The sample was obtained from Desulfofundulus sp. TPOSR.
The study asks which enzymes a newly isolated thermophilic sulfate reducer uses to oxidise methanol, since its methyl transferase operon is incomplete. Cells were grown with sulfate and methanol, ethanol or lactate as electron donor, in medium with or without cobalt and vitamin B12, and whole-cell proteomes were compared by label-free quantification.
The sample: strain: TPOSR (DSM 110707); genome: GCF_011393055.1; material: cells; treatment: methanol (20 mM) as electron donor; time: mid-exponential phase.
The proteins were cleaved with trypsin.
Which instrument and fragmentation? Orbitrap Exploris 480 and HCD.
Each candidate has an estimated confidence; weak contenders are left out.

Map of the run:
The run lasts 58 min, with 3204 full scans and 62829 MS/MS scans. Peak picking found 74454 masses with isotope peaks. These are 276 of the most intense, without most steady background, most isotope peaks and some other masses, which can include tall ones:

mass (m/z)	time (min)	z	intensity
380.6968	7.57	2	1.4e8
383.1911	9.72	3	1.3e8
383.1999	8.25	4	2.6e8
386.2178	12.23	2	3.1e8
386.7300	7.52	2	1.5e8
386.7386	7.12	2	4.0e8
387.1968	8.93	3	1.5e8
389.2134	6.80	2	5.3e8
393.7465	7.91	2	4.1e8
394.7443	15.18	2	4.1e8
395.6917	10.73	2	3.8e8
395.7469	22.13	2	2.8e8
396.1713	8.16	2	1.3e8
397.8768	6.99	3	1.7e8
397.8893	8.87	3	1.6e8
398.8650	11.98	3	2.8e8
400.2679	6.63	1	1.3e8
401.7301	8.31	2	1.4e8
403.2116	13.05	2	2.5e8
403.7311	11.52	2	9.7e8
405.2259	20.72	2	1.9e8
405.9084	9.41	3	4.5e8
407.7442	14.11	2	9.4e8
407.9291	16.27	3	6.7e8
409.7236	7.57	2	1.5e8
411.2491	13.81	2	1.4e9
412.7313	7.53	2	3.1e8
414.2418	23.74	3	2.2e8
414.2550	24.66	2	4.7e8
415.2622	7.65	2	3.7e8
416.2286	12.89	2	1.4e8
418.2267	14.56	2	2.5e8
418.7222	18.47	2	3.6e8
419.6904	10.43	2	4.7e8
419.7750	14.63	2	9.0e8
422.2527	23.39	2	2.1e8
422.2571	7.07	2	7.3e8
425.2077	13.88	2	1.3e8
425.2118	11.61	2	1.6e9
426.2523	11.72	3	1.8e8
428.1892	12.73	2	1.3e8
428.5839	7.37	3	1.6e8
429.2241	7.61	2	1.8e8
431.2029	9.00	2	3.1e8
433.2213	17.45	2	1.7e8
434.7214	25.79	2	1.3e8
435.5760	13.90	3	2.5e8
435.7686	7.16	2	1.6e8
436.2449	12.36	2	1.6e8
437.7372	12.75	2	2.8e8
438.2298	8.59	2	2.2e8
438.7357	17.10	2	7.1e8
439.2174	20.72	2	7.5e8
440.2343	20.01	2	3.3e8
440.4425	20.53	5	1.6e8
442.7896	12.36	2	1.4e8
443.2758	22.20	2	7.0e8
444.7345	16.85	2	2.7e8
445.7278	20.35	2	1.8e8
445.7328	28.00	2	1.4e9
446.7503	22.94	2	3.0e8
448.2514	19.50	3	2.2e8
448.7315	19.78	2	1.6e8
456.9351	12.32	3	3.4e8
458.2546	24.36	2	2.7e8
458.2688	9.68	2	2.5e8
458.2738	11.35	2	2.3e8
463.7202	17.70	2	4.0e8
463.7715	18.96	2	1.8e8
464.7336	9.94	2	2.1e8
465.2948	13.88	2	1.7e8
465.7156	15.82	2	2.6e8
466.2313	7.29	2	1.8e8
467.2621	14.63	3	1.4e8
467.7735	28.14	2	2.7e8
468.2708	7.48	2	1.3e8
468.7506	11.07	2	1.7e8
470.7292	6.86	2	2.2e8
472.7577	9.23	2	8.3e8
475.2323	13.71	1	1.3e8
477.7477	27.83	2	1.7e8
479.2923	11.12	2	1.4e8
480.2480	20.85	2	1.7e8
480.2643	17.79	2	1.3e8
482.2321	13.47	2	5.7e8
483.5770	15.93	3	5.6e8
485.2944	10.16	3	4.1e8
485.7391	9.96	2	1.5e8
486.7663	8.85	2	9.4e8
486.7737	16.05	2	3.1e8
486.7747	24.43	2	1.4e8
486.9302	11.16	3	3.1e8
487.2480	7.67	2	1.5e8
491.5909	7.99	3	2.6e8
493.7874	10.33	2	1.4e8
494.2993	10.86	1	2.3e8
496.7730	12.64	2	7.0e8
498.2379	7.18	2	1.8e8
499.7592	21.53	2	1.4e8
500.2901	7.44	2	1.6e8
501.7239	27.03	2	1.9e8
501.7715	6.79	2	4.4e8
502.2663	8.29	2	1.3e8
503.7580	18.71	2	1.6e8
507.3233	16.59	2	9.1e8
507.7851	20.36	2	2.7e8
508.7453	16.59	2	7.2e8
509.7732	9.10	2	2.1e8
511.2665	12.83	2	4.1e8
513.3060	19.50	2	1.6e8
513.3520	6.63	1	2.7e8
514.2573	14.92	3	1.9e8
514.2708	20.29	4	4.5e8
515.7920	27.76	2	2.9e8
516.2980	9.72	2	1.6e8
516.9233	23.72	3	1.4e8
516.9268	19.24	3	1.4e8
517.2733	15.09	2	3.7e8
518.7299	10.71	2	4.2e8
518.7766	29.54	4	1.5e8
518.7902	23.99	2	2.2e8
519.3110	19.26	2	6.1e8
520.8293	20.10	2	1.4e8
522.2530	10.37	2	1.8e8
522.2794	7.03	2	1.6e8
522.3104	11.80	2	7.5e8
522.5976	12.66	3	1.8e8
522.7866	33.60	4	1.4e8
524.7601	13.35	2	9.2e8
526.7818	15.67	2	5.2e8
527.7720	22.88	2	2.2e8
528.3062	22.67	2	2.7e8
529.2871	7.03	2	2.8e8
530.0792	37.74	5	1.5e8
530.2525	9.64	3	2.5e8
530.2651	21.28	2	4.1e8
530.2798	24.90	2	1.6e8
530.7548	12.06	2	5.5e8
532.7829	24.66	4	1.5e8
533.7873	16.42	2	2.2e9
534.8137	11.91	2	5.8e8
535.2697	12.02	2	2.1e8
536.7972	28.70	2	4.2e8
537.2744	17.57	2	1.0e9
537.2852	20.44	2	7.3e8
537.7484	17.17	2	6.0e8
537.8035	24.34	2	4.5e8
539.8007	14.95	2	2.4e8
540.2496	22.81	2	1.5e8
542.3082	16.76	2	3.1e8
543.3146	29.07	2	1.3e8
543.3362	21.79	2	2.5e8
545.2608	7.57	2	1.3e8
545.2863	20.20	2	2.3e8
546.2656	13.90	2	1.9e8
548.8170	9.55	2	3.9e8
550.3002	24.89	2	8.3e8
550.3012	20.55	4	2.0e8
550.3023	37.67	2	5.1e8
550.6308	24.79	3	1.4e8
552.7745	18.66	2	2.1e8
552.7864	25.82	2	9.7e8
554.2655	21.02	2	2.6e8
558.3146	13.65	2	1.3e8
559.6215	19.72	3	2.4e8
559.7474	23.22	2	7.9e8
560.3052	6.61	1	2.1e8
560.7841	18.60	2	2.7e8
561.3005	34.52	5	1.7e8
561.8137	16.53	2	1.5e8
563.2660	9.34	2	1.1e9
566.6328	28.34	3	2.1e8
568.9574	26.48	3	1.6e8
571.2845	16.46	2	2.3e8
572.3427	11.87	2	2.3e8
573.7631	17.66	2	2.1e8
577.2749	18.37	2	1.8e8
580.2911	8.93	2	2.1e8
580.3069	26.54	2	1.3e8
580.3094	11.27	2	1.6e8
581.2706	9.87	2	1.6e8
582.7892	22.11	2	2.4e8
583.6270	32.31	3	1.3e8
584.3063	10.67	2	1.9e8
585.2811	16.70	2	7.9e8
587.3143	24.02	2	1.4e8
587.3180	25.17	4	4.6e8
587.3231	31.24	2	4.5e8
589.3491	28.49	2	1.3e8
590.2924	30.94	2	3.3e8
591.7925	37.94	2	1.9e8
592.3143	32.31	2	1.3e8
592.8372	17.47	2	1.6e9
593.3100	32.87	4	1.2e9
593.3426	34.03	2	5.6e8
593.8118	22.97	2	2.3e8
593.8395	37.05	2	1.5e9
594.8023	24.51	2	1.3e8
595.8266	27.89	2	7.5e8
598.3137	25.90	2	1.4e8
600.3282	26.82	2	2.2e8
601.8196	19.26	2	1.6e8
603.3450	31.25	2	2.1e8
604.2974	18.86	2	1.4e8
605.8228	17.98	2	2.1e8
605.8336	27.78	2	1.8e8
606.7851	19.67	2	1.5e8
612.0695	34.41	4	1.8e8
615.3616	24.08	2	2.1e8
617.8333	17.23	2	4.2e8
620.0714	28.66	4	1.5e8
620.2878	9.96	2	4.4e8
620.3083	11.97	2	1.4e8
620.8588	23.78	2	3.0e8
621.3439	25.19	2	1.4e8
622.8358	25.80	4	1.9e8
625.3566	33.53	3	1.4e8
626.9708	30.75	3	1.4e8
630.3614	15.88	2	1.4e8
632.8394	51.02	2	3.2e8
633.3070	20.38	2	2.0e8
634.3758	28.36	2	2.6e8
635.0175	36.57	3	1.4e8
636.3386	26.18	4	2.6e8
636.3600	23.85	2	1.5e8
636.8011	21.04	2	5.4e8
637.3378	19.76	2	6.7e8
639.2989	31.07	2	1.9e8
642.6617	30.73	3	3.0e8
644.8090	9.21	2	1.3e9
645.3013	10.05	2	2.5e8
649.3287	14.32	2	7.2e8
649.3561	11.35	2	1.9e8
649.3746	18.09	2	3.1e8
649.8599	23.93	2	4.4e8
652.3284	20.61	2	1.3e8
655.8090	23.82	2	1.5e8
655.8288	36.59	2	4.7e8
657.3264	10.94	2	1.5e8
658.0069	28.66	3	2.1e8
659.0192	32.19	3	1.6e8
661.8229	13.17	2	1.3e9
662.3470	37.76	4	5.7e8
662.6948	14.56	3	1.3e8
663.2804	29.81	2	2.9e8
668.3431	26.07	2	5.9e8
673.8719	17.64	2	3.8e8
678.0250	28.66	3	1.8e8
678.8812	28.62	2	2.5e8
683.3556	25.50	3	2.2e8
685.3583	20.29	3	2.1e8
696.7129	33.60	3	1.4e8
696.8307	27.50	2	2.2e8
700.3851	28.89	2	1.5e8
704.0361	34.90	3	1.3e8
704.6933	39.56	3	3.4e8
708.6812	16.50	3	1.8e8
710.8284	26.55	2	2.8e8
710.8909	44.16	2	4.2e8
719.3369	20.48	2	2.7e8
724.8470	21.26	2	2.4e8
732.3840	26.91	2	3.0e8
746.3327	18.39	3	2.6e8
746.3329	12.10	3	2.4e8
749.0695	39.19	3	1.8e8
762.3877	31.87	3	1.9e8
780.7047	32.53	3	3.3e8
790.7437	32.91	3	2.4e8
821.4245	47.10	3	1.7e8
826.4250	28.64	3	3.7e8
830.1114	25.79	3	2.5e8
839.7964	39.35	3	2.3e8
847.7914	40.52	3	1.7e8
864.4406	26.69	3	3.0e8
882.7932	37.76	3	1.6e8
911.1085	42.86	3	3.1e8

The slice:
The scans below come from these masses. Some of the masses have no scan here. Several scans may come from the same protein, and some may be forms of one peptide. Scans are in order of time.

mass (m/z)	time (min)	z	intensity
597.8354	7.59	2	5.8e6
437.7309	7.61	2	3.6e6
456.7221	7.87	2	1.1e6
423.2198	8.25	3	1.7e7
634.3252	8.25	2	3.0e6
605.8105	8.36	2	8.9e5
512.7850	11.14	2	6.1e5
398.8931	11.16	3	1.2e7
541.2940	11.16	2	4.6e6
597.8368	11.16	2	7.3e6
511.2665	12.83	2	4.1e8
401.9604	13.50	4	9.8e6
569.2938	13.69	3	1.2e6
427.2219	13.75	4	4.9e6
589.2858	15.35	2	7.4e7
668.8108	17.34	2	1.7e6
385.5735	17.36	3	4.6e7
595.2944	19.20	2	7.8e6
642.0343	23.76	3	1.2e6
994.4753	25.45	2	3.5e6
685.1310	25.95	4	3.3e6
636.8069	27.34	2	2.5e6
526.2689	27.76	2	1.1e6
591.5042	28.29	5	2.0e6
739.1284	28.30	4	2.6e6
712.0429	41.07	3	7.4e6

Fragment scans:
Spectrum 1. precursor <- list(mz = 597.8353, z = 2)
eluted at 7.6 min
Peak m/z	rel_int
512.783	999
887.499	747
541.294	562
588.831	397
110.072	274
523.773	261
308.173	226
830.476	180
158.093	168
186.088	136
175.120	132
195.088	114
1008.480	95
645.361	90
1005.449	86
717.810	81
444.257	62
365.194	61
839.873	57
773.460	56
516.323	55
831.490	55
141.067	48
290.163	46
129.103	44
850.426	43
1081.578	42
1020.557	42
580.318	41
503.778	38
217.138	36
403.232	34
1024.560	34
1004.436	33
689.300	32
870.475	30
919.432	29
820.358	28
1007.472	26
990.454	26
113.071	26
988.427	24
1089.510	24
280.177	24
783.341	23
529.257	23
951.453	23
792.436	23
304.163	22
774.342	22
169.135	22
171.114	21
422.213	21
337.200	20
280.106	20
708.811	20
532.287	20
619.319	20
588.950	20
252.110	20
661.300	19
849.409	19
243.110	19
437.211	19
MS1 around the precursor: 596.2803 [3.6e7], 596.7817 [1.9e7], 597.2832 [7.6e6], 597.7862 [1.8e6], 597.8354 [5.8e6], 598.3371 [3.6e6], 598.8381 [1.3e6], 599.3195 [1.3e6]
Putative IDs: {"IGHGGKEIVER": "near certain, 99%"}
Protein: sulfate adenylyltransferase (SAMN02745219_03055, A0A1M6L4S9, Desulfofundulus thermosubterraneus)
Fragment annotation:
175.120 → y1+
304.163 → y2+
403.232 → y3+
645.361 → y5+
773.460 → y6+
830.476 → y7+
887.499 → y8+
444.257 → y8++
1024.560 → y9+
512.783 → y9++
1081.578 → y10+
541.294 → y10++
171.114 → b2+
308.173 → b3+
365.194 → b4+
422.213 → b5+
792.436 → b8+
1020.557 → b10+
158.093 → y1-NH3+
870.475 → y8-NH3+
503.778 → y9-H2O++
532.287 → y10-H2O++
290.163 → b3-H2O+
280.177 → a3+
337.200 → a4+
588.831 → precursor-H2O++
195.088 → int GH
252.110 → int GHG
110.072 → H immonium

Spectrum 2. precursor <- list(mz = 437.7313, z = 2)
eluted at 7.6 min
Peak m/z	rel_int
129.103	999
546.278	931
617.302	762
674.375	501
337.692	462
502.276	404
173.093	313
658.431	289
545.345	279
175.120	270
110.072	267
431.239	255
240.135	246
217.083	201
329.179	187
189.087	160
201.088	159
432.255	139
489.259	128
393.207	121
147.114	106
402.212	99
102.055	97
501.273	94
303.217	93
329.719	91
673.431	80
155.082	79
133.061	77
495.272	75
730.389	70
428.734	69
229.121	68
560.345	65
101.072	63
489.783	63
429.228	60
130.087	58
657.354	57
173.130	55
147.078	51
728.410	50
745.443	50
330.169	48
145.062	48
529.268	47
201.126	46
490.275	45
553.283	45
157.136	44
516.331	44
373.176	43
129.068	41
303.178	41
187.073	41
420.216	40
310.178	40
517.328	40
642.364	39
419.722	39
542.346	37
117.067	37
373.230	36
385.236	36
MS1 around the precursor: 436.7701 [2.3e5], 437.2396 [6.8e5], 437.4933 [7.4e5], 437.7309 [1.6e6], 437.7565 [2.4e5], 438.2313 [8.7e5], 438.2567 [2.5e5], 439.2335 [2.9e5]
Putative IDs: {"AEKGWQR": "near certain, 99%"}
Protein: sulfate adenylyltransferase (SAMN02745219_03055, A0A1M6L4S9, Desulfofundulus thermosubterraneus)
Fragment annotation:
175.120 → y1+
303.178 → y2+
489.259 → y3+
546.278 → y4+
674.375 → y5+
337.692 → y5++
402.212 → y6++
201.088 → b2+
657.354 → y5-NH3+
393.207 → y6-H2O++
173.093 → a2+
101.072 → Q immonium
102.055 → E immonium

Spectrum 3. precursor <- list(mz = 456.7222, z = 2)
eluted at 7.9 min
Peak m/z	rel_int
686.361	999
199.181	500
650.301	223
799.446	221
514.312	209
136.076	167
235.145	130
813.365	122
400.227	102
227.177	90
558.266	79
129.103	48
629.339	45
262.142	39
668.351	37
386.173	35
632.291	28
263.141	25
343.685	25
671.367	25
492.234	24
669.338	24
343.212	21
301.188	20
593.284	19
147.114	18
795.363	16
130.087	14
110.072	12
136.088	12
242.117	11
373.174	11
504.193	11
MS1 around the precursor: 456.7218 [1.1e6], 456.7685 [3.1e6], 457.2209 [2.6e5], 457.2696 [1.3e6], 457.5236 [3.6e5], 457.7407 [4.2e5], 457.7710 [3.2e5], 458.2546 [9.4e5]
Putative IDs: {"VYGTTEDK": "near certain, 99%"}
Protein: sulfate adenylyltransferase (SAMN02745219_03055, A0A1M6L4S9, Desulfofundulus thermosubterraneus)
Fragment annotation:
147.114 → y1+
262.142 → y2+
492.234 → y4+
593.284 → y5+
650.301 → y6+
813.365 → y7+
263.141 → b2+
129.103 → y1-H2O+
130.087 → y1-NH3+
373.174 → y3-H2O+
632.291 → y6-H2O+
795.363 → y7-H2O+
235.145 → a2+
136.076 → Y immonium

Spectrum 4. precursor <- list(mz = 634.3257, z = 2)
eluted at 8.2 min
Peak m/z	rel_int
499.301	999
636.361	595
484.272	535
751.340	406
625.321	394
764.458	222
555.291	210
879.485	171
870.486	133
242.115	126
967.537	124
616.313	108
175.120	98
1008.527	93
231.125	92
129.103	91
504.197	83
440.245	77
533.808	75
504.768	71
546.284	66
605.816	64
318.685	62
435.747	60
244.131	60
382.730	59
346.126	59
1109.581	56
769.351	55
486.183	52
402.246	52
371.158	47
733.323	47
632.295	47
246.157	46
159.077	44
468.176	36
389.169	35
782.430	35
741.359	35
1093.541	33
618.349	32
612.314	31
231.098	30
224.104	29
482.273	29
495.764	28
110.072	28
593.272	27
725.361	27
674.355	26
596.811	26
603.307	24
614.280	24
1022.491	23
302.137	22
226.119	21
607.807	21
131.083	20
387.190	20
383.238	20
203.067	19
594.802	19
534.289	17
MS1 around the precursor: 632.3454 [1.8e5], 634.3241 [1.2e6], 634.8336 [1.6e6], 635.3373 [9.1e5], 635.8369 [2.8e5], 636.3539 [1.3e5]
Putative IDs: {"GTTEDKHPGVAR": "near certain, 99%"}
Protein: sulfate adenylyltransferase (SAMN02745219_03055, A0A1M6L4S9, Desulfofundulus thermosubterraneus)
Fragment annotation:
175.120 → y1+
246.157 → y2+
402.246 → y4+
499.301 → y5+
636.361 → y6+
318.685 → y6++
764.458 → y7+
382.730 → y7++
879.485 → y8+
440.245 → y8++
1008.527 → y9+
504.768 → y9++
1109.581 → y10+
555.291 → y10++
605.816 → y11++
159.077 → b2+
389.169 → b4+
504.197 → b5+
632.295 → b6+
769.351 → b7+
1022.491 → b10+
1093.541 → b11+
482.273 → y5-NH3+
495.764 → y9-H2O++
546.284 → y10-H2O++
596.811 → y11-H2O++
242.115 → b3-H2O+
371.158 → b4-H2O+
486.183 → b5-H2O+
614.280 → b6-H2O+
751.340 → b7-H2O+
131.083 → a2+
741.359 → a7+
625.321 → precursor-H2O++
231.098 → int TE
244.131 → int DK
346.126 → int TED
110.072 → H immonium

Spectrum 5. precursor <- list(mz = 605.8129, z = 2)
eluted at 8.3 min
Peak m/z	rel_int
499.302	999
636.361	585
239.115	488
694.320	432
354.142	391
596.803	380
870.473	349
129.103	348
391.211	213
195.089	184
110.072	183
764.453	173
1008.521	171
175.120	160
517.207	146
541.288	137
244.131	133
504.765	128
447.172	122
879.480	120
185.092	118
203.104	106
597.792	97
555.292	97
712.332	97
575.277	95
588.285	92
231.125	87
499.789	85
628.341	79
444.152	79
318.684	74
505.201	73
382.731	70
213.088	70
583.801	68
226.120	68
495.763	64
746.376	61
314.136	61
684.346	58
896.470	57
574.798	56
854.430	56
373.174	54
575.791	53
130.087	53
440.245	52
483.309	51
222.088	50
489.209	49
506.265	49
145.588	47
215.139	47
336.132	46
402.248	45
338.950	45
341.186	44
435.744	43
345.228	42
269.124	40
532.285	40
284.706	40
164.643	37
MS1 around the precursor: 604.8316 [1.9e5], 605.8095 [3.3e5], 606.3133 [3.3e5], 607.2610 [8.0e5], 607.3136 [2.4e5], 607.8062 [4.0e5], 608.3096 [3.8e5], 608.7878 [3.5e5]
Against scan 4, the neutral mass is about 57.03 Da lighter. Recurring here: that scan's y6++, y7+, y7++, y8+, y8++, y9+, y9++ and y10++. Moved by the same mass: scan 4's b5+ to 447.172 (b4+ here), b6+ to 575.277 (b5+ here), b7+ to 712.332 (b6+ here).
Putative IDs: {"TTEDKHPGVAR": "near certain, 99%"}
Protein: sulfate adenylyltransferase (SAMN02745219_03055, A0A1M6L4S9, Desulfofundulus thermosubterraneus)
Fragment annotation:
175.120 → y1+
345.228 → y3+
402.248 → y4+
499.302 → y5+
636.361 → y6+
318.684 → y6++
764.453 → y7+
382.731 → y7++
879.480 → y8+
440.245 → y8++
1008.521 → y9+
504.765 → y9++
555.292 → y10++
203.104 → b2+
447.172 → b4+
575.277 → b5+
712.332 → b6+
495.763 → y9-H2O++
185.092 → b2-H2O+
314.136 → b3-H2O+
694.320 → b6-H2O+
596.803 → precursor-H2O++
244.131 → int DK
373.174 → int EDK
391.211 → int HPGV
110.072 → H immonium

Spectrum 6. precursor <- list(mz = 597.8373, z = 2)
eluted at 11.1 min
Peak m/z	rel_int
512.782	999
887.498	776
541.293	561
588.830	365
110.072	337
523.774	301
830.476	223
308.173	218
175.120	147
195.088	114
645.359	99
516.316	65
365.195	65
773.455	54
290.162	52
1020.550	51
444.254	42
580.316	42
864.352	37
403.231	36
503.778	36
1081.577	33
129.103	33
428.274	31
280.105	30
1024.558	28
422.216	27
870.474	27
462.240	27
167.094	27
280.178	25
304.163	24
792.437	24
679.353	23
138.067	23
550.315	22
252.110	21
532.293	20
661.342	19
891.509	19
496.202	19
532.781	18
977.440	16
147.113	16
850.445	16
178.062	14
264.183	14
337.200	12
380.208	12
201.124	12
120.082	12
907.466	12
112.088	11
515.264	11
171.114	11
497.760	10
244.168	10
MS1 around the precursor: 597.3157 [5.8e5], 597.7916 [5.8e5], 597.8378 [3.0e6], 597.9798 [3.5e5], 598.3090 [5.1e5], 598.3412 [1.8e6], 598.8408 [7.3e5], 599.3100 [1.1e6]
Same precursor as scan 1, but 4 min later. The peaks in common include that scan's y6+, y7+, y8+, y8++, y9+, y9++, y10+ and y10++.
Putative IDs: {"IGHGGKEIVER": "near certain, 99%"}
Protein: sulfate adenylyltransferase (SAMN02745219_03055, A0A1M6L4S9, Desulfofundulus thermosubterraneus)
Fragment annotation:
175.120 → y1+
304.163 → y2+
403.231 → y3+
516.316 → y4+
645.359 → y5+
773.455 → y6+
830.476 → y7+
887.498 → y8+
444.254 → y8++
1024.558 → y9+
512.782 → y9++
1081.577 → y10+
541.293 → y10++
171.114 → b2+
308.173 → b3+
365.195 → b4+
422.216 → b5+
550.315 → b6+
679.353 → b7+
792.437 → b8+
891.509 → b9+
1020.550 → b10+
870.474 → y8-NH3+
503.778 → y9-H2O++
532.781 → y10-NH3++
290.162 → b3-H2O+
661.342 → b7-H2O+
280.178 → a3+
337.200 → a4+
588.830 → precursor-H2O++
167.094 → int GH-CO
195.088 → int GH
252.110 → int GHG
380.208 → int HGGK
110.072 → H immonium
112.088 → R-NH3 immonium

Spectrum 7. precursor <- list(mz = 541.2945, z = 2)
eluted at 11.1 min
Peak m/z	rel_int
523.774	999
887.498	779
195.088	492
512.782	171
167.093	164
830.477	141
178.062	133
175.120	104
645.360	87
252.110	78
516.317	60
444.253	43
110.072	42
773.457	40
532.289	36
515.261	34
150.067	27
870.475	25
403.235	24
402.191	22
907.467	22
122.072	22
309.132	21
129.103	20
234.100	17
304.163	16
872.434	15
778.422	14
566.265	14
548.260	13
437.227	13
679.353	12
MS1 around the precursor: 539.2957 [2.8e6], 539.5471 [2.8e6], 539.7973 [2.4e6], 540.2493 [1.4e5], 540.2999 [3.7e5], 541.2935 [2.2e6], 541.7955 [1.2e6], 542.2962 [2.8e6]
Against scan 1, this peptide measures about 113.08 Da lighter. Recurring here: that scan's y2+, y3+, y5+, y6+, y7+, y8+, y8++ and y9++. Shifted by that mass: scan 1's b3+ to 195.088 (b2+ here), b4+ to 252.110 (b3+ here), b5+ to 309.132 (b4+ here), b8+ to 679.353 (b7+ here), b10+ to 907.467 (b9+ here).
Putative IDs: {"GHGGKEIVER": "near certain, 99%"}
Protein: sulfate adenylyltransferase (SAMN02745219_03055, A0A1M6L4S9, Desulfofundulus thermosubterraneus)
Fragment annotation:
175.120 → y1+
304.163 → y2+
403.235 → y3+
516.317 → y4+
645.360 → y5+
773.457 → y6+
830.477 → y7+
887.498 → y8+
444.253 → y8++
512.782 → y9++
195.088 → b2+
252.110 → b3+
309.132 → b4+
437.227 → b5+
566.265 → b6+
679.353 → b7+
778.422 → b8+
907.467 → b9+
870.475 → y8-NH3+
234.100 → b3-H2O+
548.260 → b6-H2O+
167.093 → a2+
532.289 → precursor-H2O++
110.072 → H immonium

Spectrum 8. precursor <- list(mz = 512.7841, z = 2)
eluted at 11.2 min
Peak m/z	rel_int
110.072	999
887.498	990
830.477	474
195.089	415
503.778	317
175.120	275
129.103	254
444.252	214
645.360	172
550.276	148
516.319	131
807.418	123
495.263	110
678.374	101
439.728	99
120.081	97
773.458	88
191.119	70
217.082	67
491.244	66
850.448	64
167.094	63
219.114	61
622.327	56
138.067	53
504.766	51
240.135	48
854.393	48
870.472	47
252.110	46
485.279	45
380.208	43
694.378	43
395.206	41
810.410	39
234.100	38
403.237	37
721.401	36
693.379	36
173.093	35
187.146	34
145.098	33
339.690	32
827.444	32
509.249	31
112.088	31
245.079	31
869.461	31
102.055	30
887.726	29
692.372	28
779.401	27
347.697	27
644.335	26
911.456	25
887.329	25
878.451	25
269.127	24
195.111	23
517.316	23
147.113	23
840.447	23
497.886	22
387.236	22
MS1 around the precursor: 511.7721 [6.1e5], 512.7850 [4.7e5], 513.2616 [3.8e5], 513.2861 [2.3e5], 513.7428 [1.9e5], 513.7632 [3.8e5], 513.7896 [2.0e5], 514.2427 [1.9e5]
Against scan 7, this peptide measures about 57.02 Da lighter. The two peak together, so the shorter may have broken off the longer in the ion source. Recurring here: scan 7's y1+, y3+, y4+, y5+, y6+, y7+, y8+ and y8++. Moved by the same mass: scan 7's b3+ to 195.089 (b2+ here), b4+ to 252.110 (b3+ here), b5+ to 380.208 (b4+ here), b6+ to 509.249 (b5+ here), b7+ to 622.327 (b6+ here).
Putative IDs: {"HGGKEIVER": "near certain, 99%"}
Protein: sulfate adenylyltransferase (SAMN02745219_03055, A0A1M6L4S9, Desulfofundulus thermosubterraneus)
Fragment annotation:
175.120 → y1+
403.237 → y3+
516.319 → y4+
645.360 → y5+
773.458 → y6+
387.236 → y6++
830.477 → y7+
887.498 → y8+
444.252 → y8++
195.089 → b2+
252.110 → b3+
380.208 → b4+
509.249 → b5+
622.327 → b6+
721.401 → b7+
850.448 → b8+
870.472 → y8-NH3+
234.100 → b3-H2O+
491.244 → b5-H2O+
167.094 → a2+
503.778 → precursor-H2O++
102.055 → E immonium
110.072 → H immonium
112.088 → R-NH3 immonium

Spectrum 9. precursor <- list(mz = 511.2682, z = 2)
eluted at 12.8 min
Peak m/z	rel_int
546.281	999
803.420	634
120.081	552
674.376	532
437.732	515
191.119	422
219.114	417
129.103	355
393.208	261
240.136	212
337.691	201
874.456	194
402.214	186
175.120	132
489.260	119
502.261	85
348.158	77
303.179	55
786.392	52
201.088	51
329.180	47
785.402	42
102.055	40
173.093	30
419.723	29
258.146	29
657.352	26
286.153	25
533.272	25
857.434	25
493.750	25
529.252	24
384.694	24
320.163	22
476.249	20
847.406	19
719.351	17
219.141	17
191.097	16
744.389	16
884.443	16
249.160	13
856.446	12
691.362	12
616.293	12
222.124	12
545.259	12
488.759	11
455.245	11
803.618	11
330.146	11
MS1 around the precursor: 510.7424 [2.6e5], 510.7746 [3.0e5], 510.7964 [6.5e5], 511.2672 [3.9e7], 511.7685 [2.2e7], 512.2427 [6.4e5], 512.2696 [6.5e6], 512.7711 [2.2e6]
Against scan 2, the neutral mass is about 147.07 Da heavier. Shared peaks include that scan's y1+, y2+, y3+, y4+, y5+, y5++ and y6++. Moved by the same mass: that scan's b2+ to 348.158 (b3+ here).
Putative IDs: {"FAEKGWQR": "near certain, 99%"}
Protein: sulfate adenylyltransferase (SAMN02745219_03055, A0A1M6L4S9, Desulfofundulus thermosubterraneus)
Fragment annotation:
175.120 → y1+
303.179 → y2+
489.260 → y3+
546.281 → y4+
674.376 → y5+
337.691 → y5++
803.420 → y6+
402.214 → y6++
874.456 → y7+
437.732 → y7++
219.114 → b2+
348.158 → b3+
476.249 → b4+
533.272 → b5+
719.351 → b6+
847.406 → b7+
286.153 → y2-NH3+
529.252 → y4-NH3+
657.352 → y5-NH3+
329.180 → y5-NH3++
785.402 → y6-H2O+
786.392 → y6-NH3+
393.208 → y6-H2O++
856.446 → y7-H2O+
857.434 → y7-NH3+
330.146 → b3-H2O+
191.119 → a2+
320.163 → a3+
691.362 → a6+
502.261 → precursor-H2O++
173.093 → int AE-CO
201.088 → int AE
240.136 → int EK-H2O
258.146 → int EK
102.055 → E immonium
120.081 → F immonium

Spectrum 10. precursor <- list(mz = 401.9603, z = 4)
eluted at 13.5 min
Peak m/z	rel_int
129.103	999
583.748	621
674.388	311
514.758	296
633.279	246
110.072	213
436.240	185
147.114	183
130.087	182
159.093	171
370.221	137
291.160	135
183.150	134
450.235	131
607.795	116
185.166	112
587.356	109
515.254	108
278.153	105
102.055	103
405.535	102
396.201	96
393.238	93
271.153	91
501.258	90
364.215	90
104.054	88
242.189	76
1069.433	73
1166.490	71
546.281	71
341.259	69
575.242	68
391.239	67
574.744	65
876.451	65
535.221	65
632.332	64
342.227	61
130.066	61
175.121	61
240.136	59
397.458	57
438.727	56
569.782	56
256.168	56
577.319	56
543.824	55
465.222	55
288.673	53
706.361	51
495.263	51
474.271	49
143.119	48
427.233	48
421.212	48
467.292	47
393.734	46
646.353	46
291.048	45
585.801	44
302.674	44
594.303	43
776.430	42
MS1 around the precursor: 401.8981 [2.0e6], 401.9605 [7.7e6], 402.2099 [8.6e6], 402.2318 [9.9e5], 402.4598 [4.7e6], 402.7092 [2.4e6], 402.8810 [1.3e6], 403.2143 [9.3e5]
Putative IDs: {"RNVPHTGHEWLMK": "near certain, 99%"}
Protein: sulfate adenylyltransferase (SAMN02745219_03055, A0A1M6L4S9, Desulfofundulus thermosubterraneus)
Fragment annotation:
147.114 → y1+
278.153 → y2+
391.239 → y3+
577.319 → y4+
706.361 → y5+
569.782 → y9++
271.153 → b2+
370.221 → b3+
302.674 → b5++
450.235 → b8++
514.758 → b9++
607.795 → b10++
405.535 → b10+++
129.103 → y1-H2O+
130.087 → y1-NH3+
342.227 → a3+
397.458 → precursor-H2O++++
102.055 → E immonium
104.054 → M immonium
110.072 → H immonium
159.093 → W immonium

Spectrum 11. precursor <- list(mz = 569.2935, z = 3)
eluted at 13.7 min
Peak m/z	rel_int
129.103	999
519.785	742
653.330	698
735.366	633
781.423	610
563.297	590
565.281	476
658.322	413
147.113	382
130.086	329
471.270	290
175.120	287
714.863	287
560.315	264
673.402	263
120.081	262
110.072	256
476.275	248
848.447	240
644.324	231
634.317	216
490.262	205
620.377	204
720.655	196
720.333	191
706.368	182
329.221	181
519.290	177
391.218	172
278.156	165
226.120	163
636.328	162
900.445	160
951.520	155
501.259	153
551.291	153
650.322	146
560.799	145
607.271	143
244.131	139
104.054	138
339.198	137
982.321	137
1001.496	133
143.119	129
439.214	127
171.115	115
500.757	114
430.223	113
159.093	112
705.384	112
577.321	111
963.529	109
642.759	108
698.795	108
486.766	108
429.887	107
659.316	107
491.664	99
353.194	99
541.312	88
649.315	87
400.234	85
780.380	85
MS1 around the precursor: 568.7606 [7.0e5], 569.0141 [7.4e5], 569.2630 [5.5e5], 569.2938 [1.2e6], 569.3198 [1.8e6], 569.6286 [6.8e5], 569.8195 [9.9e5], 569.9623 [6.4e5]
Relative to scan 10, this peptide measures about 101.05 Da heavier. The peaks in common include that scan's y1+, y2+, y4+ and y5+. Shifted by that mass, divided by the ion's charge: scan 10's b3+ to 471.270 (b4+ here), b5++ to 353.194 (b6++ here), b8++ to 500.757 (b9++ here), b9++ to 565.281 (b10++ here), b10++ to 658.322 (b11++ here).
Putative IDs: {"TRNVPHTGHEWLMK": "near certain, 99%"}
Protein: sulfate adenylyltransferase (SAMN02745219_03055, A0A1M6L4S9, Desulfofundulus thermosubterraneus)
Fragment annotation:
147.113 → y1+
278.156 → y2+
577.321 → y4+
706.368 → y5+
900.445 → y7+
1001.496 → y8+
501.259 → y8++
471.270 → b4+
705.384 → b6+
353.194 → b6++
500.757 → b9++
565.281 → b10++
658.322 → b11++
714.863 → b12++
780.380 → b13++
129.103 → y1-H2O+
130.086 → y1-NH3+
551.291 → b5-NH3+
649.315 → b11-H2O++
563.297 → precursor-H2O+++
104.054 → M immonium
110.072 → H immonium
159.093 → W immonium

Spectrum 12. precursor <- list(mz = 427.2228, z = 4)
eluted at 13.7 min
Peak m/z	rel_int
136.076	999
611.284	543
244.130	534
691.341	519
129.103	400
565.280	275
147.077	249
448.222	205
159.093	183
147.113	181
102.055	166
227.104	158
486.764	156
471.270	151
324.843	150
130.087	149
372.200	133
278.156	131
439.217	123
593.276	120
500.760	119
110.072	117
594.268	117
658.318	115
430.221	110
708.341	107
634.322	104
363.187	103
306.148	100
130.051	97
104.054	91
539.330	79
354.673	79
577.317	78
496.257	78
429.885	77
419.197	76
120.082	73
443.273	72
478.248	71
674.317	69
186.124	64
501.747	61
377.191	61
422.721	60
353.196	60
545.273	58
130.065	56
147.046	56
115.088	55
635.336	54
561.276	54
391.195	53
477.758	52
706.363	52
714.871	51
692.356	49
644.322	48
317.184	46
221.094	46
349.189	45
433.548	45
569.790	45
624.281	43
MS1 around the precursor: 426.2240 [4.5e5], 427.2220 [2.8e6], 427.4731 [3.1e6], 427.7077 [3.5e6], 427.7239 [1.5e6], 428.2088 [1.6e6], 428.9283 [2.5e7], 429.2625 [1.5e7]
Same neutral mass as scan 11, in a different charge state and at about the same time. Recurring here: that scan's b9++, b10++, b11++, b12++, y1+, y2+, y4+ and y5+.
Putative IDs: {"TRNVPHTGHEWLMK": "near certain, 99%"}
Protein: sulfate adenylyltransferase (SAMN02745219_03055, A0A1M6L4S9, Desulfofundulus thermosubterraneus)
Fragment annotation:
147.113 → y1+
278.156 → y2+
577.317 → y4+
706.363 → y5+
372.200 → b3+
471.270 → b4+
353.196 → b6++
500.760 → b9++
565.280 → b10++
377.191 → b10+++
658.318 → b11++
439.217 → b11+++
714.871 → b12++
129.103 → y1-H2O+
130.087 → y1-NH3+
443.273 → a4+
422.721 → precursor-H2O++++
102.055 → E immonium
104.054 → M immonium
110.072 → H immonium
159.093 → W immonium

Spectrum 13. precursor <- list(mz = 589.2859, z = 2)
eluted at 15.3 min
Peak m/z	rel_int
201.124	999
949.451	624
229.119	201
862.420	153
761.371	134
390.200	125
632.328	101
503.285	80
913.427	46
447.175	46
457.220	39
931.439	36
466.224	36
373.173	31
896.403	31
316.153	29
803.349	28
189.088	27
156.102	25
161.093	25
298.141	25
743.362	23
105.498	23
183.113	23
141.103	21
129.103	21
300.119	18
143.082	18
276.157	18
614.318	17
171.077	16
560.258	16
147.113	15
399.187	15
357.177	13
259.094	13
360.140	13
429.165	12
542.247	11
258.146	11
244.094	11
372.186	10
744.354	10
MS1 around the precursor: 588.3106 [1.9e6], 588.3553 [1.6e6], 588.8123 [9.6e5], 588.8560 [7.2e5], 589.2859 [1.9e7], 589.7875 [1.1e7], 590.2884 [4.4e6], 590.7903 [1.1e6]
Putative IDs: {"DISTEEINEK": "near certain, 99%"}
Protein: sulfate adenylyltransferase (SAMN02745219_03055, A0A1M6L4S9, Desulfofundulus thermosubterraneus)
Fragment annotation:
147.113 → y1+
276.157 → y2+
390.200 → y3+
503.285 → y4+
632.328 → y5+
761.371 → y6+
862.420 → y7+
949.451 → y8+
229.119 → b2+
316.153 → b3+
129.103 → y1-H2O+
258.146 → y2-H2O+
372.186 → y3-H2O+
373.173 → y3-NH3+
614.318 → y5-H2O+
743.362 → y6-H2O+
931.439 → y8-H2O+
466.224 → y8-H2O++
298.141 → b3-H2O+
399.187 → b4-H2O+
201.124 → a2+
161.093 → int ST-CO
171.077 → int ST-H2O
189.088 → int ST
244.094 → int NE
259.094 → int EE
357.177 → int EIN
360.140 → int TEE
447.175 → int STEE

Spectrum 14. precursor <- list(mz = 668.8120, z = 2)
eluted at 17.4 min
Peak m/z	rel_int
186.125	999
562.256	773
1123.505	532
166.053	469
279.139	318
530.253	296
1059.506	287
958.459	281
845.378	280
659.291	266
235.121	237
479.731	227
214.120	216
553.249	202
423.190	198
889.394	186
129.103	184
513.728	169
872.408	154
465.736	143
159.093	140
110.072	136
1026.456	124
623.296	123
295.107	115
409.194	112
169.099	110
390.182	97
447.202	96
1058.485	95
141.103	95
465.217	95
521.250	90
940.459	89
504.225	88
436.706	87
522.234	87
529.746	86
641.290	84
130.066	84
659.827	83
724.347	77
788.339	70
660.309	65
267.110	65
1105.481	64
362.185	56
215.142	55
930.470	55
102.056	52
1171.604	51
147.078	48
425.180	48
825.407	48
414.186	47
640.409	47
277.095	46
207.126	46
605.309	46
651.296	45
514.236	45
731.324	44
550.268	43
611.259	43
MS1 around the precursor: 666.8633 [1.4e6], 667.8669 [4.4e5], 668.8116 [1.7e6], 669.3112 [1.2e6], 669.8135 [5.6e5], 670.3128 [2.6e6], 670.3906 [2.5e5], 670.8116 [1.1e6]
Putative IDs: {"NVPHTGHEWLM(+15.99)": "near certain, 99%"}
Protein: sulfate adenylyltransferase (SAMN02745219_03055, A0A1M6L4S9, Desulfofundulus thermosubterraneus)
Fragment annotation:
166.053 → y1+
279.139 → y2+
465.217 → y3+
731.324 → y5+
788.339 → y6+
889.394 → y7+
1026.456 → y8+
513.728 → y8++
1123.505 → y9+
562.256 → y9++
214.120 → b2+
872.408 → b8+
436.706 → b8++
1058.485 → b9+
529.746 → b9++
215.142 → y2-CH4SO+
724.347 → y6-CH4SO+
1059.506 → y9-CH4SO+
1105.481 → y9-H2O+
530.253 → y9-CH4SO++
553.249 → y9-H2O++
186.125 → a2+
207.126 → int PH-CO
235.121 → int PH
267.110 → int HE
425.180 → int TGHE
659.291 → int PHTGHE
102.056 → E immonium
110.072 → H immonium
159.093 → W immonium

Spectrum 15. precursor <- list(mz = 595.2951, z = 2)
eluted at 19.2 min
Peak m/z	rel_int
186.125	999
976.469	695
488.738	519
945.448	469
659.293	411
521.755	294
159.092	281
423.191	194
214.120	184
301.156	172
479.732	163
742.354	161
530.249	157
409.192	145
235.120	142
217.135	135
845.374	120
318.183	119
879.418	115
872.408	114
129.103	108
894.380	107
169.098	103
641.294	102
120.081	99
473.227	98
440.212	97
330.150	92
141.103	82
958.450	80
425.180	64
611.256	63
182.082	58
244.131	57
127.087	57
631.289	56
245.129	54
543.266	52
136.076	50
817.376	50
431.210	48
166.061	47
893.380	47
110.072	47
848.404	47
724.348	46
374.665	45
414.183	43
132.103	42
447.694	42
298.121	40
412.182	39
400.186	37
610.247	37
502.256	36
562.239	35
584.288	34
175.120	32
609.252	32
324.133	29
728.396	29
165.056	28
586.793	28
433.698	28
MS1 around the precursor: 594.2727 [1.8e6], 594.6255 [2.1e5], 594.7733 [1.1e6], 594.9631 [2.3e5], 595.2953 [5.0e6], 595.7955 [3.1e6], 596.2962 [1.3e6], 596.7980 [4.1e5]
Compared with scan 14, the neutral mass is about 147.03 Da lighter. Shared peaks include that scan's b2+ and b8+. Shifted by that mass: that scan's y2+ to 132.103 (y1+ here), y3+ to 318.183 (y2+ here), y5+ to 584.288 (y4+ here), y7+ to 742.354 (y6+ here), y8+ to 879.418 (y7+ here).
Putative IDs: {"NVPHTGHEWL": "near certain, 99%"}
Protein: sulfate adenylyltransferase (SAMN02745219_03055, A0A1M6L4S9, Desulfofundulus thermosubterraneus)
Fragment annotation:
132.103 → y1+
318.183 → y2+
584.288 → y4+
742.354 → y6+
879.418 → y7+
440.212 → y7++
976.469 → y8+
488.738 → y8++
214.120 → b2+
872.408 → b8+
724.348 → y6-H2O+
958.450 → y8-H2O+
479.732 → y8-H2O++
431.210 → b4-NH3+
186.125 → a2+
235.120 → int PH
324.133 → int GHE
425.180 → int TGHE
530.249 → int PHTGH
659.293 → int PHTGHE
110.072 → H immonium
159.092 → W immonium

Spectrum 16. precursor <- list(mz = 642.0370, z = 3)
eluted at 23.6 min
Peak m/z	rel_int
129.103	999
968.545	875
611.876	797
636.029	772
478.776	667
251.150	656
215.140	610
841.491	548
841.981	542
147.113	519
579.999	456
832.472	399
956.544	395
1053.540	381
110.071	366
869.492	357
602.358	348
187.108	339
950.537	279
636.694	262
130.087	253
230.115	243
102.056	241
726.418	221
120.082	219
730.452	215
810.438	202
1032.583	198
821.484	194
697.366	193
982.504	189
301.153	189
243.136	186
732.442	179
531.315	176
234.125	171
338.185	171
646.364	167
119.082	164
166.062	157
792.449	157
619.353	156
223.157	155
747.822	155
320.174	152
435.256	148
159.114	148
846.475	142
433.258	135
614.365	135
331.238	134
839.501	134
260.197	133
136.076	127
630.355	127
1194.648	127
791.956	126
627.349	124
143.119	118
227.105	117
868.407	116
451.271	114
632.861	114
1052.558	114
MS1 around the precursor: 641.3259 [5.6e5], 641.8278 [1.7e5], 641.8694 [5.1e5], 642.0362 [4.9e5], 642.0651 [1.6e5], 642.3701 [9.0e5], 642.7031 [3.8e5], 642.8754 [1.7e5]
Putative IDs: {"EIVERVLEPEKAAEAIK": "very likely, 90%"}
Protein: sulfate adenylyltransferase (SAMN02745219_03055, A0A1M6L4S9, Desulfofundulus thermosubterraneus)
Fragment annotation:
147.113 → y1+
260.197 → y2+
331.238 → y3+
531.315 → y5+
602.358 → y6+
730.452 → y7+
956.544 → y9+
478.776 → y9++
791.956 → y14++
841.491 → y15++
243.136 → b2+
627.349 → b5+
726.418 → b6+
839.501 → b7+
968.545 → b8+
1194.648 → b10+
129.103 → y1-H2O+
130.087 → y1-NH3+
832.472 → y15-H2O++
821.484 → b7-H2O+
950.537 → b8-H2O+
102.056 → a1+
215.140 → a2+
636.029 → precursor-H2O+++
227.105 → int EP

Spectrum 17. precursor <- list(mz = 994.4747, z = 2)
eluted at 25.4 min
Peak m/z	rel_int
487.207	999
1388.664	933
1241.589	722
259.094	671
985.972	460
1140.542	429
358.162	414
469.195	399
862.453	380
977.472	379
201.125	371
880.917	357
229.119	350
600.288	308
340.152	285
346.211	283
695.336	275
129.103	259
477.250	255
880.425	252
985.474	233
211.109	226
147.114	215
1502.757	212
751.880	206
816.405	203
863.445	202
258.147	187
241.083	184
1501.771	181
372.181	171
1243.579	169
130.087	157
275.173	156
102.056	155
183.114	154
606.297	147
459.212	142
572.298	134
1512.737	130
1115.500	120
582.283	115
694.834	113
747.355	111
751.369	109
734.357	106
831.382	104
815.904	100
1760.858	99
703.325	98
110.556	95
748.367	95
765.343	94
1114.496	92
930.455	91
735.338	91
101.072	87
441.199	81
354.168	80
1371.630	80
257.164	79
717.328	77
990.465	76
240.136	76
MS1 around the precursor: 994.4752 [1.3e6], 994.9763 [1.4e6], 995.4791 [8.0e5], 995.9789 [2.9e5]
Putative IDs: {"EVEEIFTYDKQEMAQK": "near certain, 99%"}
Protein: sulfate adenylyltransferase (SAMN02745219_03055, A0A1M6L4S9, Desulfofundulus thermosubterraneus)
Fragment annotation:
147.114 → y1+
275.173 → y2+
346.211 → y3+
477.250 → y4+
606.297 → y5+
734.357 → y6+
862.453 → y7+
977.472 → y8+
1140.542 → y9+
1241.589 → y10+
1388.664 → y11+
694.834 → y11++
1501.771 → y12+
751.369 → y12++
815.904 → y13++
880.425 → y14++
229.119 → b2+
358.162 → b3+
487.207 → b4+
600.288 → b5+
747.355 → b6+
129.103 → y1-H2O+
130.087 → y1-NH3+
257.164 → y2-H2O+
258.147 → y2-NH3+
717.328 → y6-NH3+
1371.630 → y11-NH3+
211.109 → b2-H2O+
340.152 → b3-H2O+
469.195 → b4-H2O+
582.283 → b5-H2O+
102.056 → a1+
201.125 → a2+
459.212 → a4+
572.298 → a5+
985.474 → precursor-H2O++
985.972 → precursor-NH3++
241.083 → int EE-H2O
259.094 → int EE
354.168 → int EEI-H2O
372.181 → int EEI
101.072 → Q immonium

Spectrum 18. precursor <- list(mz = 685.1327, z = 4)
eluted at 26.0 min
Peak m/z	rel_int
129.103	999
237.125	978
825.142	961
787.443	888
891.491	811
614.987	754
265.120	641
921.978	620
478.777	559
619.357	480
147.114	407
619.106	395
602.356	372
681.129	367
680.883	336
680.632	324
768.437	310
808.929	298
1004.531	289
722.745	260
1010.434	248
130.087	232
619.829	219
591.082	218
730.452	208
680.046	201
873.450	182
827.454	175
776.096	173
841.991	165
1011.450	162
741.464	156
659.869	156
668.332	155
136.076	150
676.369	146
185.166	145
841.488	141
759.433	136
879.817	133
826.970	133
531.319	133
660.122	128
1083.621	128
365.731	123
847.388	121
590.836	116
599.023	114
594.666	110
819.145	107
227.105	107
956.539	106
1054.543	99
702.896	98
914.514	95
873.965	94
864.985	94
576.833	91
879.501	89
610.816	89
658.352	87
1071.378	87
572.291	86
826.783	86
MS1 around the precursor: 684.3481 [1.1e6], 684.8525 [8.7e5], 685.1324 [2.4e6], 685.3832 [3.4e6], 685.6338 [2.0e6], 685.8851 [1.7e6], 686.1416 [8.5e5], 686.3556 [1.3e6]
Against scan 16, the neutral mass is about 813.41 Da heavier. Shared peaks include that scan's y1+, y5+, y6+, y7+, y9+, y9++ and y15++.
Putative IDs: {"TYIGHGGKEIVERVLEPEKAAEAIK": "near certain, 99%"}
Protein: sulfate adenylyltransferase (SAMN02745219_03055, A0A1M6L4S9, Desulfofundulus thermosubterraneus)
Fragment annotation:
147.114 → y1+
531.319 → y5+
602.356 → y6+
730.452 → y7+
365.731 → y7++
956.539 → y9+
478.777 → y9++
841.488 → y15++
599.023 → y16+++
1083.621 → y20++
722.745 → y20+++
768.437 → y21+++
787.443 → y22+++
825.142 → y23+++
619.106 → y23++++
879.501 → y24+++
659.869 → y24++++
265.120 → b2+
572.291 → b5+
826.970 → b15++
891.491 → b16++
594.666 → b16+++
1004.531 → b18++
826.783 → b23+++
129.103 → y1-H2O+
130.087 → y1-NH3+
590.836 → y11-H2O++
668.332 → b7-H2O+
237.125 → a2+
680.632 → precursor-H2O++++
680.883 → precursor-NH3++++
227.105 → int EP
136.076 → Y immonium
619.357 → y23++++ iso1
660.122 → y24++++ iso1
681.129 → precursor-NH3++++ iso1
841.991 → y15++ iso1

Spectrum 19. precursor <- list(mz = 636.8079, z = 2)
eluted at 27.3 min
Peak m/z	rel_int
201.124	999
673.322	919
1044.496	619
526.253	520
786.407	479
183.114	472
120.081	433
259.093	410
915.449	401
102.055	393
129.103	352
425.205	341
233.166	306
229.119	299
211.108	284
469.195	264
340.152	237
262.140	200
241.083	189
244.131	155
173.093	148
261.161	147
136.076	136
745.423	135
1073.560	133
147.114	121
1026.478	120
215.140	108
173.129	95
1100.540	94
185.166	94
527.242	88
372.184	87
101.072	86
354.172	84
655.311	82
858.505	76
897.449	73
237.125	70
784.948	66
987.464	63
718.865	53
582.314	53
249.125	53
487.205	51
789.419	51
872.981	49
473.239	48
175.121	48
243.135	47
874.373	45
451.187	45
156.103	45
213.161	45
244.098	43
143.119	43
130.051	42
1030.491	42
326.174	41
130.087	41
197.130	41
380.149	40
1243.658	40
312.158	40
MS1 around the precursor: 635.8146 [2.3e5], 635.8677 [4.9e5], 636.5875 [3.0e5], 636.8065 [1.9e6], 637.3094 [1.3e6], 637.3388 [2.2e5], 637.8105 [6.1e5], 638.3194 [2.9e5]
Compared with scan 17, this peptide measures about 715.33 Da lighter. The peaks in common include that scan's b2+, b4+ and y1+. Shifted by that mass: that scan's y8+ to 262.140 (y2+ here), y9+ to 425.205 (y3+ here), y10+ to 526.253 (y4+ here), y11+ to 673.322 (y5+ here).
Putative IDs: {"EVEEIFTYDK": "near certain, 99%"}
Protein: sulfate adenylyltransferase (SAMN02745219_03055, A0A1M6L4S9, Desulfofundulus thermosubterraneus)
Fragment annotation:
147.114 → y1+
262.140 → y2+
425.205 → y3+
526.253 → y4+
673.322 → y5+
786.407 → y6+
915.449 → y7+
1044.496 → y8+
229.119 → b2+
487.205 → b4+
129.103 → y1-H2O+
130.087 → y1-NH3+
244.131 → y2-H2O+
655.311 → y5-H2O+
1026.478 → y8-H2O+
211.108 → b2-H2O+
340.152 → b3-H2O+
469.195 → b4-H2O+
102.055 → a1+
201.124 → a2+
215.140 → int EI-CO
233.166 → int IF-CO
241.083 → int EE-H2O
243.135 → int EI
249.125 → int FT
259.093 → int EE
261.161 → int IF
380.149 → int TYD
120.081 → F immonium
136.076 → Y immonium

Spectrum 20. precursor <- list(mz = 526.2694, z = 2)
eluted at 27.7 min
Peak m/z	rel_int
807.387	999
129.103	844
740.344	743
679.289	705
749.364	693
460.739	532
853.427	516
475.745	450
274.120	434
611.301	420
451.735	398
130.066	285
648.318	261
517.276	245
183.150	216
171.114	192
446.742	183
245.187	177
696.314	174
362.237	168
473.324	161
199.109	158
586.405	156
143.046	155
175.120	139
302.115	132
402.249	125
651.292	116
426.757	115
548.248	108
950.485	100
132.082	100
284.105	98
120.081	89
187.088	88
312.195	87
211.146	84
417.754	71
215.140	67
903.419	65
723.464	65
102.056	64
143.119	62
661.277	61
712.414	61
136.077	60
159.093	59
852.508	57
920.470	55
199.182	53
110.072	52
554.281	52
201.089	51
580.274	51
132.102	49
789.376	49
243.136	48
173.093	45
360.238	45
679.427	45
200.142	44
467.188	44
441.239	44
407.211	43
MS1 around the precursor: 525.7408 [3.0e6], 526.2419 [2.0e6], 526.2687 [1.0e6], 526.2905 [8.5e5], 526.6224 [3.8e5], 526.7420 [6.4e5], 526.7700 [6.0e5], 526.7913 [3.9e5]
Putative IDs: {"TPLEGFMTR": "near certain, 99%"}
Protein: sulfate adenylyltransferase (SAMN02745219_03055, A0A1M6L4S9, Desulfofundulus thermosubterraneus)
Fragment annotation:
175.120 → y1+
407.211 → y3+
554.281 → y4+
611.301 → y5+
740.344 → y6+
853.427 → y7+
950.485 → y8+
475.745 → y8++
199.109 → b2+
312.195 → b3+
441.239 → b4+
171.114 → a2+
102.056 → E immonium
120.081 → F immonium

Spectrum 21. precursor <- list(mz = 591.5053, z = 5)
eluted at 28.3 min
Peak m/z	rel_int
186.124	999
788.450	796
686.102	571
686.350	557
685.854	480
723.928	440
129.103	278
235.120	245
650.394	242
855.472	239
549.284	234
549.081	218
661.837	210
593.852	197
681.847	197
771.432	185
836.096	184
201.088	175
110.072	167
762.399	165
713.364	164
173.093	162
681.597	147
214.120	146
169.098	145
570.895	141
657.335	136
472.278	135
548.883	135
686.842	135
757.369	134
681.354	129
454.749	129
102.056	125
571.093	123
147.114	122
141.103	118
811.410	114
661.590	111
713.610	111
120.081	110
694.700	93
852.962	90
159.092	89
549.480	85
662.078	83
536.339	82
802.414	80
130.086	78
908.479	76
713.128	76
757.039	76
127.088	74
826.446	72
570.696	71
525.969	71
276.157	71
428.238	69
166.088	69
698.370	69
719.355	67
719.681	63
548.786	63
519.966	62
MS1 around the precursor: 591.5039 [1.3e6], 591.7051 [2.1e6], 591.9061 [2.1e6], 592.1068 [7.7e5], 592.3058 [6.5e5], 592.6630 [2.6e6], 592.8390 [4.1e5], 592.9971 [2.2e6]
Putative IDs: {"NVPHTGHEWLMKGAWLSTHGELPVEK": "near certain, 99%"}
Protein: sulfate adenylyltransferase (SAMN02745219_03055, A0A1M6L4S9, Desulfofundulus thermosubterraneus)
Fragment annotation:
147.114 → y1+
276.157 → y2+
472.278 → y4+
771.432 → y7+
908.479 → y8+
454.749 → y8++
548.786 → y10++
698.370 → y12++
762.399 → y14++
826.446 → y15++
694.700 → y18+++
802.414 → y21+++
836.096 → y22+++
548.883 → y24^5
214.120 → b2+
549.284 → b5+
129.103 → y1-H2O+
130.086 → y1-NH3+
186.124 → a2+
102.056 → E immonium
110.072 → H immonium
159.092 → W immonium
549.081 → y24^5 iso1

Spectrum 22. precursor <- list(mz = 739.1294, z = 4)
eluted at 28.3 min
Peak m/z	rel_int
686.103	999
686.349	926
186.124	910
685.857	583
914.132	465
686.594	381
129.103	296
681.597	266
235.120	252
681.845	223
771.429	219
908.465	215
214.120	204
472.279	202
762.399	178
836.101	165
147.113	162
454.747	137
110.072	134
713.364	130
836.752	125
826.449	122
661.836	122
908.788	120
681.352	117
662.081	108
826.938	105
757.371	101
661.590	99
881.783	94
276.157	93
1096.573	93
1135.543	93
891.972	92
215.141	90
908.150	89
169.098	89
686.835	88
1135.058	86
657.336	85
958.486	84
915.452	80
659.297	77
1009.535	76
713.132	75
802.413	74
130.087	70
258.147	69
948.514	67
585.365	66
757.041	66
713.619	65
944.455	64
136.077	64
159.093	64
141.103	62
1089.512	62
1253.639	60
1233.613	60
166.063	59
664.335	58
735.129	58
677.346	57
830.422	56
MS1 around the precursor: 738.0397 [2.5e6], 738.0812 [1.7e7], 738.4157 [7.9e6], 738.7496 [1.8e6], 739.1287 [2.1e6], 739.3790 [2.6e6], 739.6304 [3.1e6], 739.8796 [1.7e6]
The same neutral mass as scan 21, at another charge and at about the same time. The peaks in common include scan 21's y2+, y4+, y7+, y8++, y14++, y15++, y21+++ and y22+++.
Putative IDs: {"NVPHTGHEWLMKGAWLSTHGELPVEK": "near certain, 99%"}
Protein: sulfate adenylyltransferase (SAMN02745219_03055, A0A1M6L4S9, Desulfofundulus thermosubterraneus)
Fragment annotation:
147.113 → y1+
276.157 → y2+
472.279 → y4+
585.365 → y5+
771.429 → y7+
454.747 → y8++
1009.535 → y9+
1096.573 → y10+
762.399 → y14++
826.449 → y15++
891.972 → y16++
948.514 → y17++
802.413 → y21+++
1253.639 → y22++
836.101 → y22+++
881.783 → y23+++
661.590 → y23++++
914.132 → y24+++
214.120 → b2+
129.103 → y1-H2O+
130.087 → y1-NH3+
258.147 → y2-H2O+
186.124 → a2+
659.297 → int PHTGHE
110.072 → H immonium
159.093 → W immonium
661.836 → y23++++ iso1
662.081 → y23++++ iso2

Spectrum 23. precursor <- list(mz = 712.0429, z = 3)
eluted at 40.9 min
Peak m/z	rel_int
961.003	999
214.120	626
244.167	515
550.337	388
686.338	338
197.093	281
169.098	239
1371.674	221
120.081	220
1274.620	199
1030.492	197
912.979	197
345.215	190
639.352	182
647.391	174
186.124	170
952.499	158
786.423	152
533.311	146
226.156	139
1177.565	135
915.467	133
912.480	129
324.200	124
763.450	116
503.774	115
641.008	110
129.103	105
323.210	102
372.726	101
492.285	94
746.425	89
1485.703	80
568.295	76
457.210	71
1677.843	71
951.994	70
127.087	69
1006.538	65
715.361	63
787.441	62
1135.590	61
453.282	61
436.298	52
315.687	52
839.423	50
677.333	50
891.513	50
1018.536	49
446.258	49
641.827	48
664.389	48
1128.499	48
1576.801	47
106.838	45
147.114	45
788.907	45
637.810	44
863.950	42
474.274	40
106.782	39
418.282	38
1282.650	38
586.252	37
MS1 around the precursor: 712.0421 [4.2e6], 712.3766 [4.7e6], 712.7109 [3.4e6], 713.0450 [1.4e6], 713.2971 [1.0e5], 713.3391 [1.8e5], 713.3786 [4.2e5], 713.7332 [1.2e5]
Putative IDs: {"VNPPKINPPFDEFFFTPK": "near certain, 99%"}
Protein: sulfate adenylyltransferase (SAMN02745219_03055, A0A1M6L4S9, Desulfofundulus thermosubterraneus)
Fragment annotation:
147.114 → y1+
244.167 → y2+
345.215 → y3+
492.285 → y4+
639.352 → y5+
786.423 → y6+
915.467 → y7+
1030.492 → y8+
1177.565 → y9+
1274.620 → y10+
637.810 → y10++
1371.674 → y11+
686.338 → y11++
1485.703 → y12+
863.950 → y14++
912.480 → y15++
961.003 → y16++
641.008 → y16+++
214.120 → b2+
763.450 → b7+
129.103 → y1-H2O+
226.156 → y2-H2O+
474.274 → y4-H2O+
677.333 → y11-H2O++
951.994 → y16-H2O++
952.499 → y16-NH3++
197.093 → b2-NH3+
746.425 → b7-NH3+
186.124 → a2+
323.210 → int PPK
453.282 → int PKIN
457.210 → int PPFD
550.337 → int PPKIN
586.252 → int PPFDE
647.391 → int PPKINP
120.081 → F immonium
912.979 → y15++ iso1

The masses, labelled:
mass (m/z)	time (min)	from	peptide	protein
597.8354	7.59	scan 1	IGHGGKEIVER	sulfate adenylyltransferase (A0A1M6L4S9)
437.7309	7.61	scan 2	AEKGWQR	sulfate adenylyltransferase (A0A1M6L4S9)
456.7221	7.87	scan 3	VYGTTEDK	sulfate adenylyltransferase (A0A1M6L4S9)
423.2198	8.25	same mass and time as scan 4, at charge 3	GTTEDKHPGVAR	sulfate adenylyltransferase (A0A1M6L4S9)
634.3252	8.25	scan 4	GTTEDKHPGVAR	sulfate adenylyltransferase (A0A1M6L4S9)
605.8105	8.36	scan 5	TTEDKHPGVAR	sulfate adenylyltransferase (A0A1M6L4S9)
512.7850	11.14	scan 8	HGGKEIVER	sulfate adenylyltransferase (A0A1M6L4S9)
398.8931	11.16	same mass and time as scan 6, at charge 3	IGHGGKEIVER	sulfate adenylyltransferase (A0A1M6L4S9)
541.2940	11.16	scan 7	GHGGKEIVER	sulfate adenylyltransferase (A0A1M6L4S9)
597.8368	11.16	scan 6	IGHGGKEIVER	sulfate adenylyltransferase (A0A1M6L4S9)
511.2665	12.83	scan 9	FAEKGWQR	sulfate adenylyltransferase (A0A1M6L4S9)
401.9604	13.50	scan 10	RNVPHTGHEWLMK	sulfate adenylyltransferase (A0A1M6L4S9)
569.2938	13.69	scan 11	TRNVPHTGHEWLMK	sulfate adenylyltransferase (A0A1M6L4S9)
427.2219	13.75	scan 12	TRNVPHTGHEWLMK	sulfate adenylyltransferase (A0A1M6L4S9)
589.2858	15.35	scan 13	DISTEEINEK	sulfate adenylyltransferase (A0A1M6L4S9)
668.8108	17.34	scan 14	NVPHTGHEWLM(+15.99)	sulfate adenylyltransferase (A0A1M6L4S9)
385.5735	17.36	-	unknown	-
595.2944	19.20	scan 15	NVPHTGHEWL	sulfate adenylyltransferase (A0A1M6L4S9)
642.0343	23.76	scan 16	EIVERVLEPEKAAEAIK	sulfate adenylyltransferase (A0A1M6L4S9)
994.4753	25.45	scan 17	EVEEIFTYDKQEMAQK	sulfate adenylyltransferase (A0A1M6L4S9)
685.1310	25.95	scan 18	TYIGHGGKEIVERVLEPEKAAEAIK	sulfate adenylyltransferase (A0A1M6L4S9)
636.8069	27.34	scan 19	EVEEIFTYDK	sulfate adenylyltransferase (A0A1M6L4S9)
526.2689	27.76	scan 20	TPLEGFMTR	sulfate adenylyltransferase (A0A1M6L4S9)
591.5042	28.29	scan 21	NVPHTGHEWLMKGAWLSTHGELPVEK	sulfate adenylyltransferase (A0A1M6L4S9)
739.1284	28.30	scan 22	NVPHTGHEWLMKGAWLSTHGELPVEK	sulfate adenylyltransferase (A0A1M6L4S9)
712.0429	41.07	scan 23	VNPPKINPPFDEFFFTPK	sulfate adenylyltransferase (A0A1M6L4S9)

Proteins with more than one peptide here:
- Scans 1, 2, 3, 4, 5, 6, 7, 8, 9, 10, 11, 12, 13, 14, 15, 16, 17, 18, 19, 20, 21, 22 and 23: 20 peptides of sulfate adenylyltransferase (SAMN02745219_03055, A0A1M6L4S9, Desulfofundulus thermosubterraneus). These scans cover residues 2-26, 50-58, 83-92, 113-142, 158-175, 181-188 and 194-221 of its 420 residues.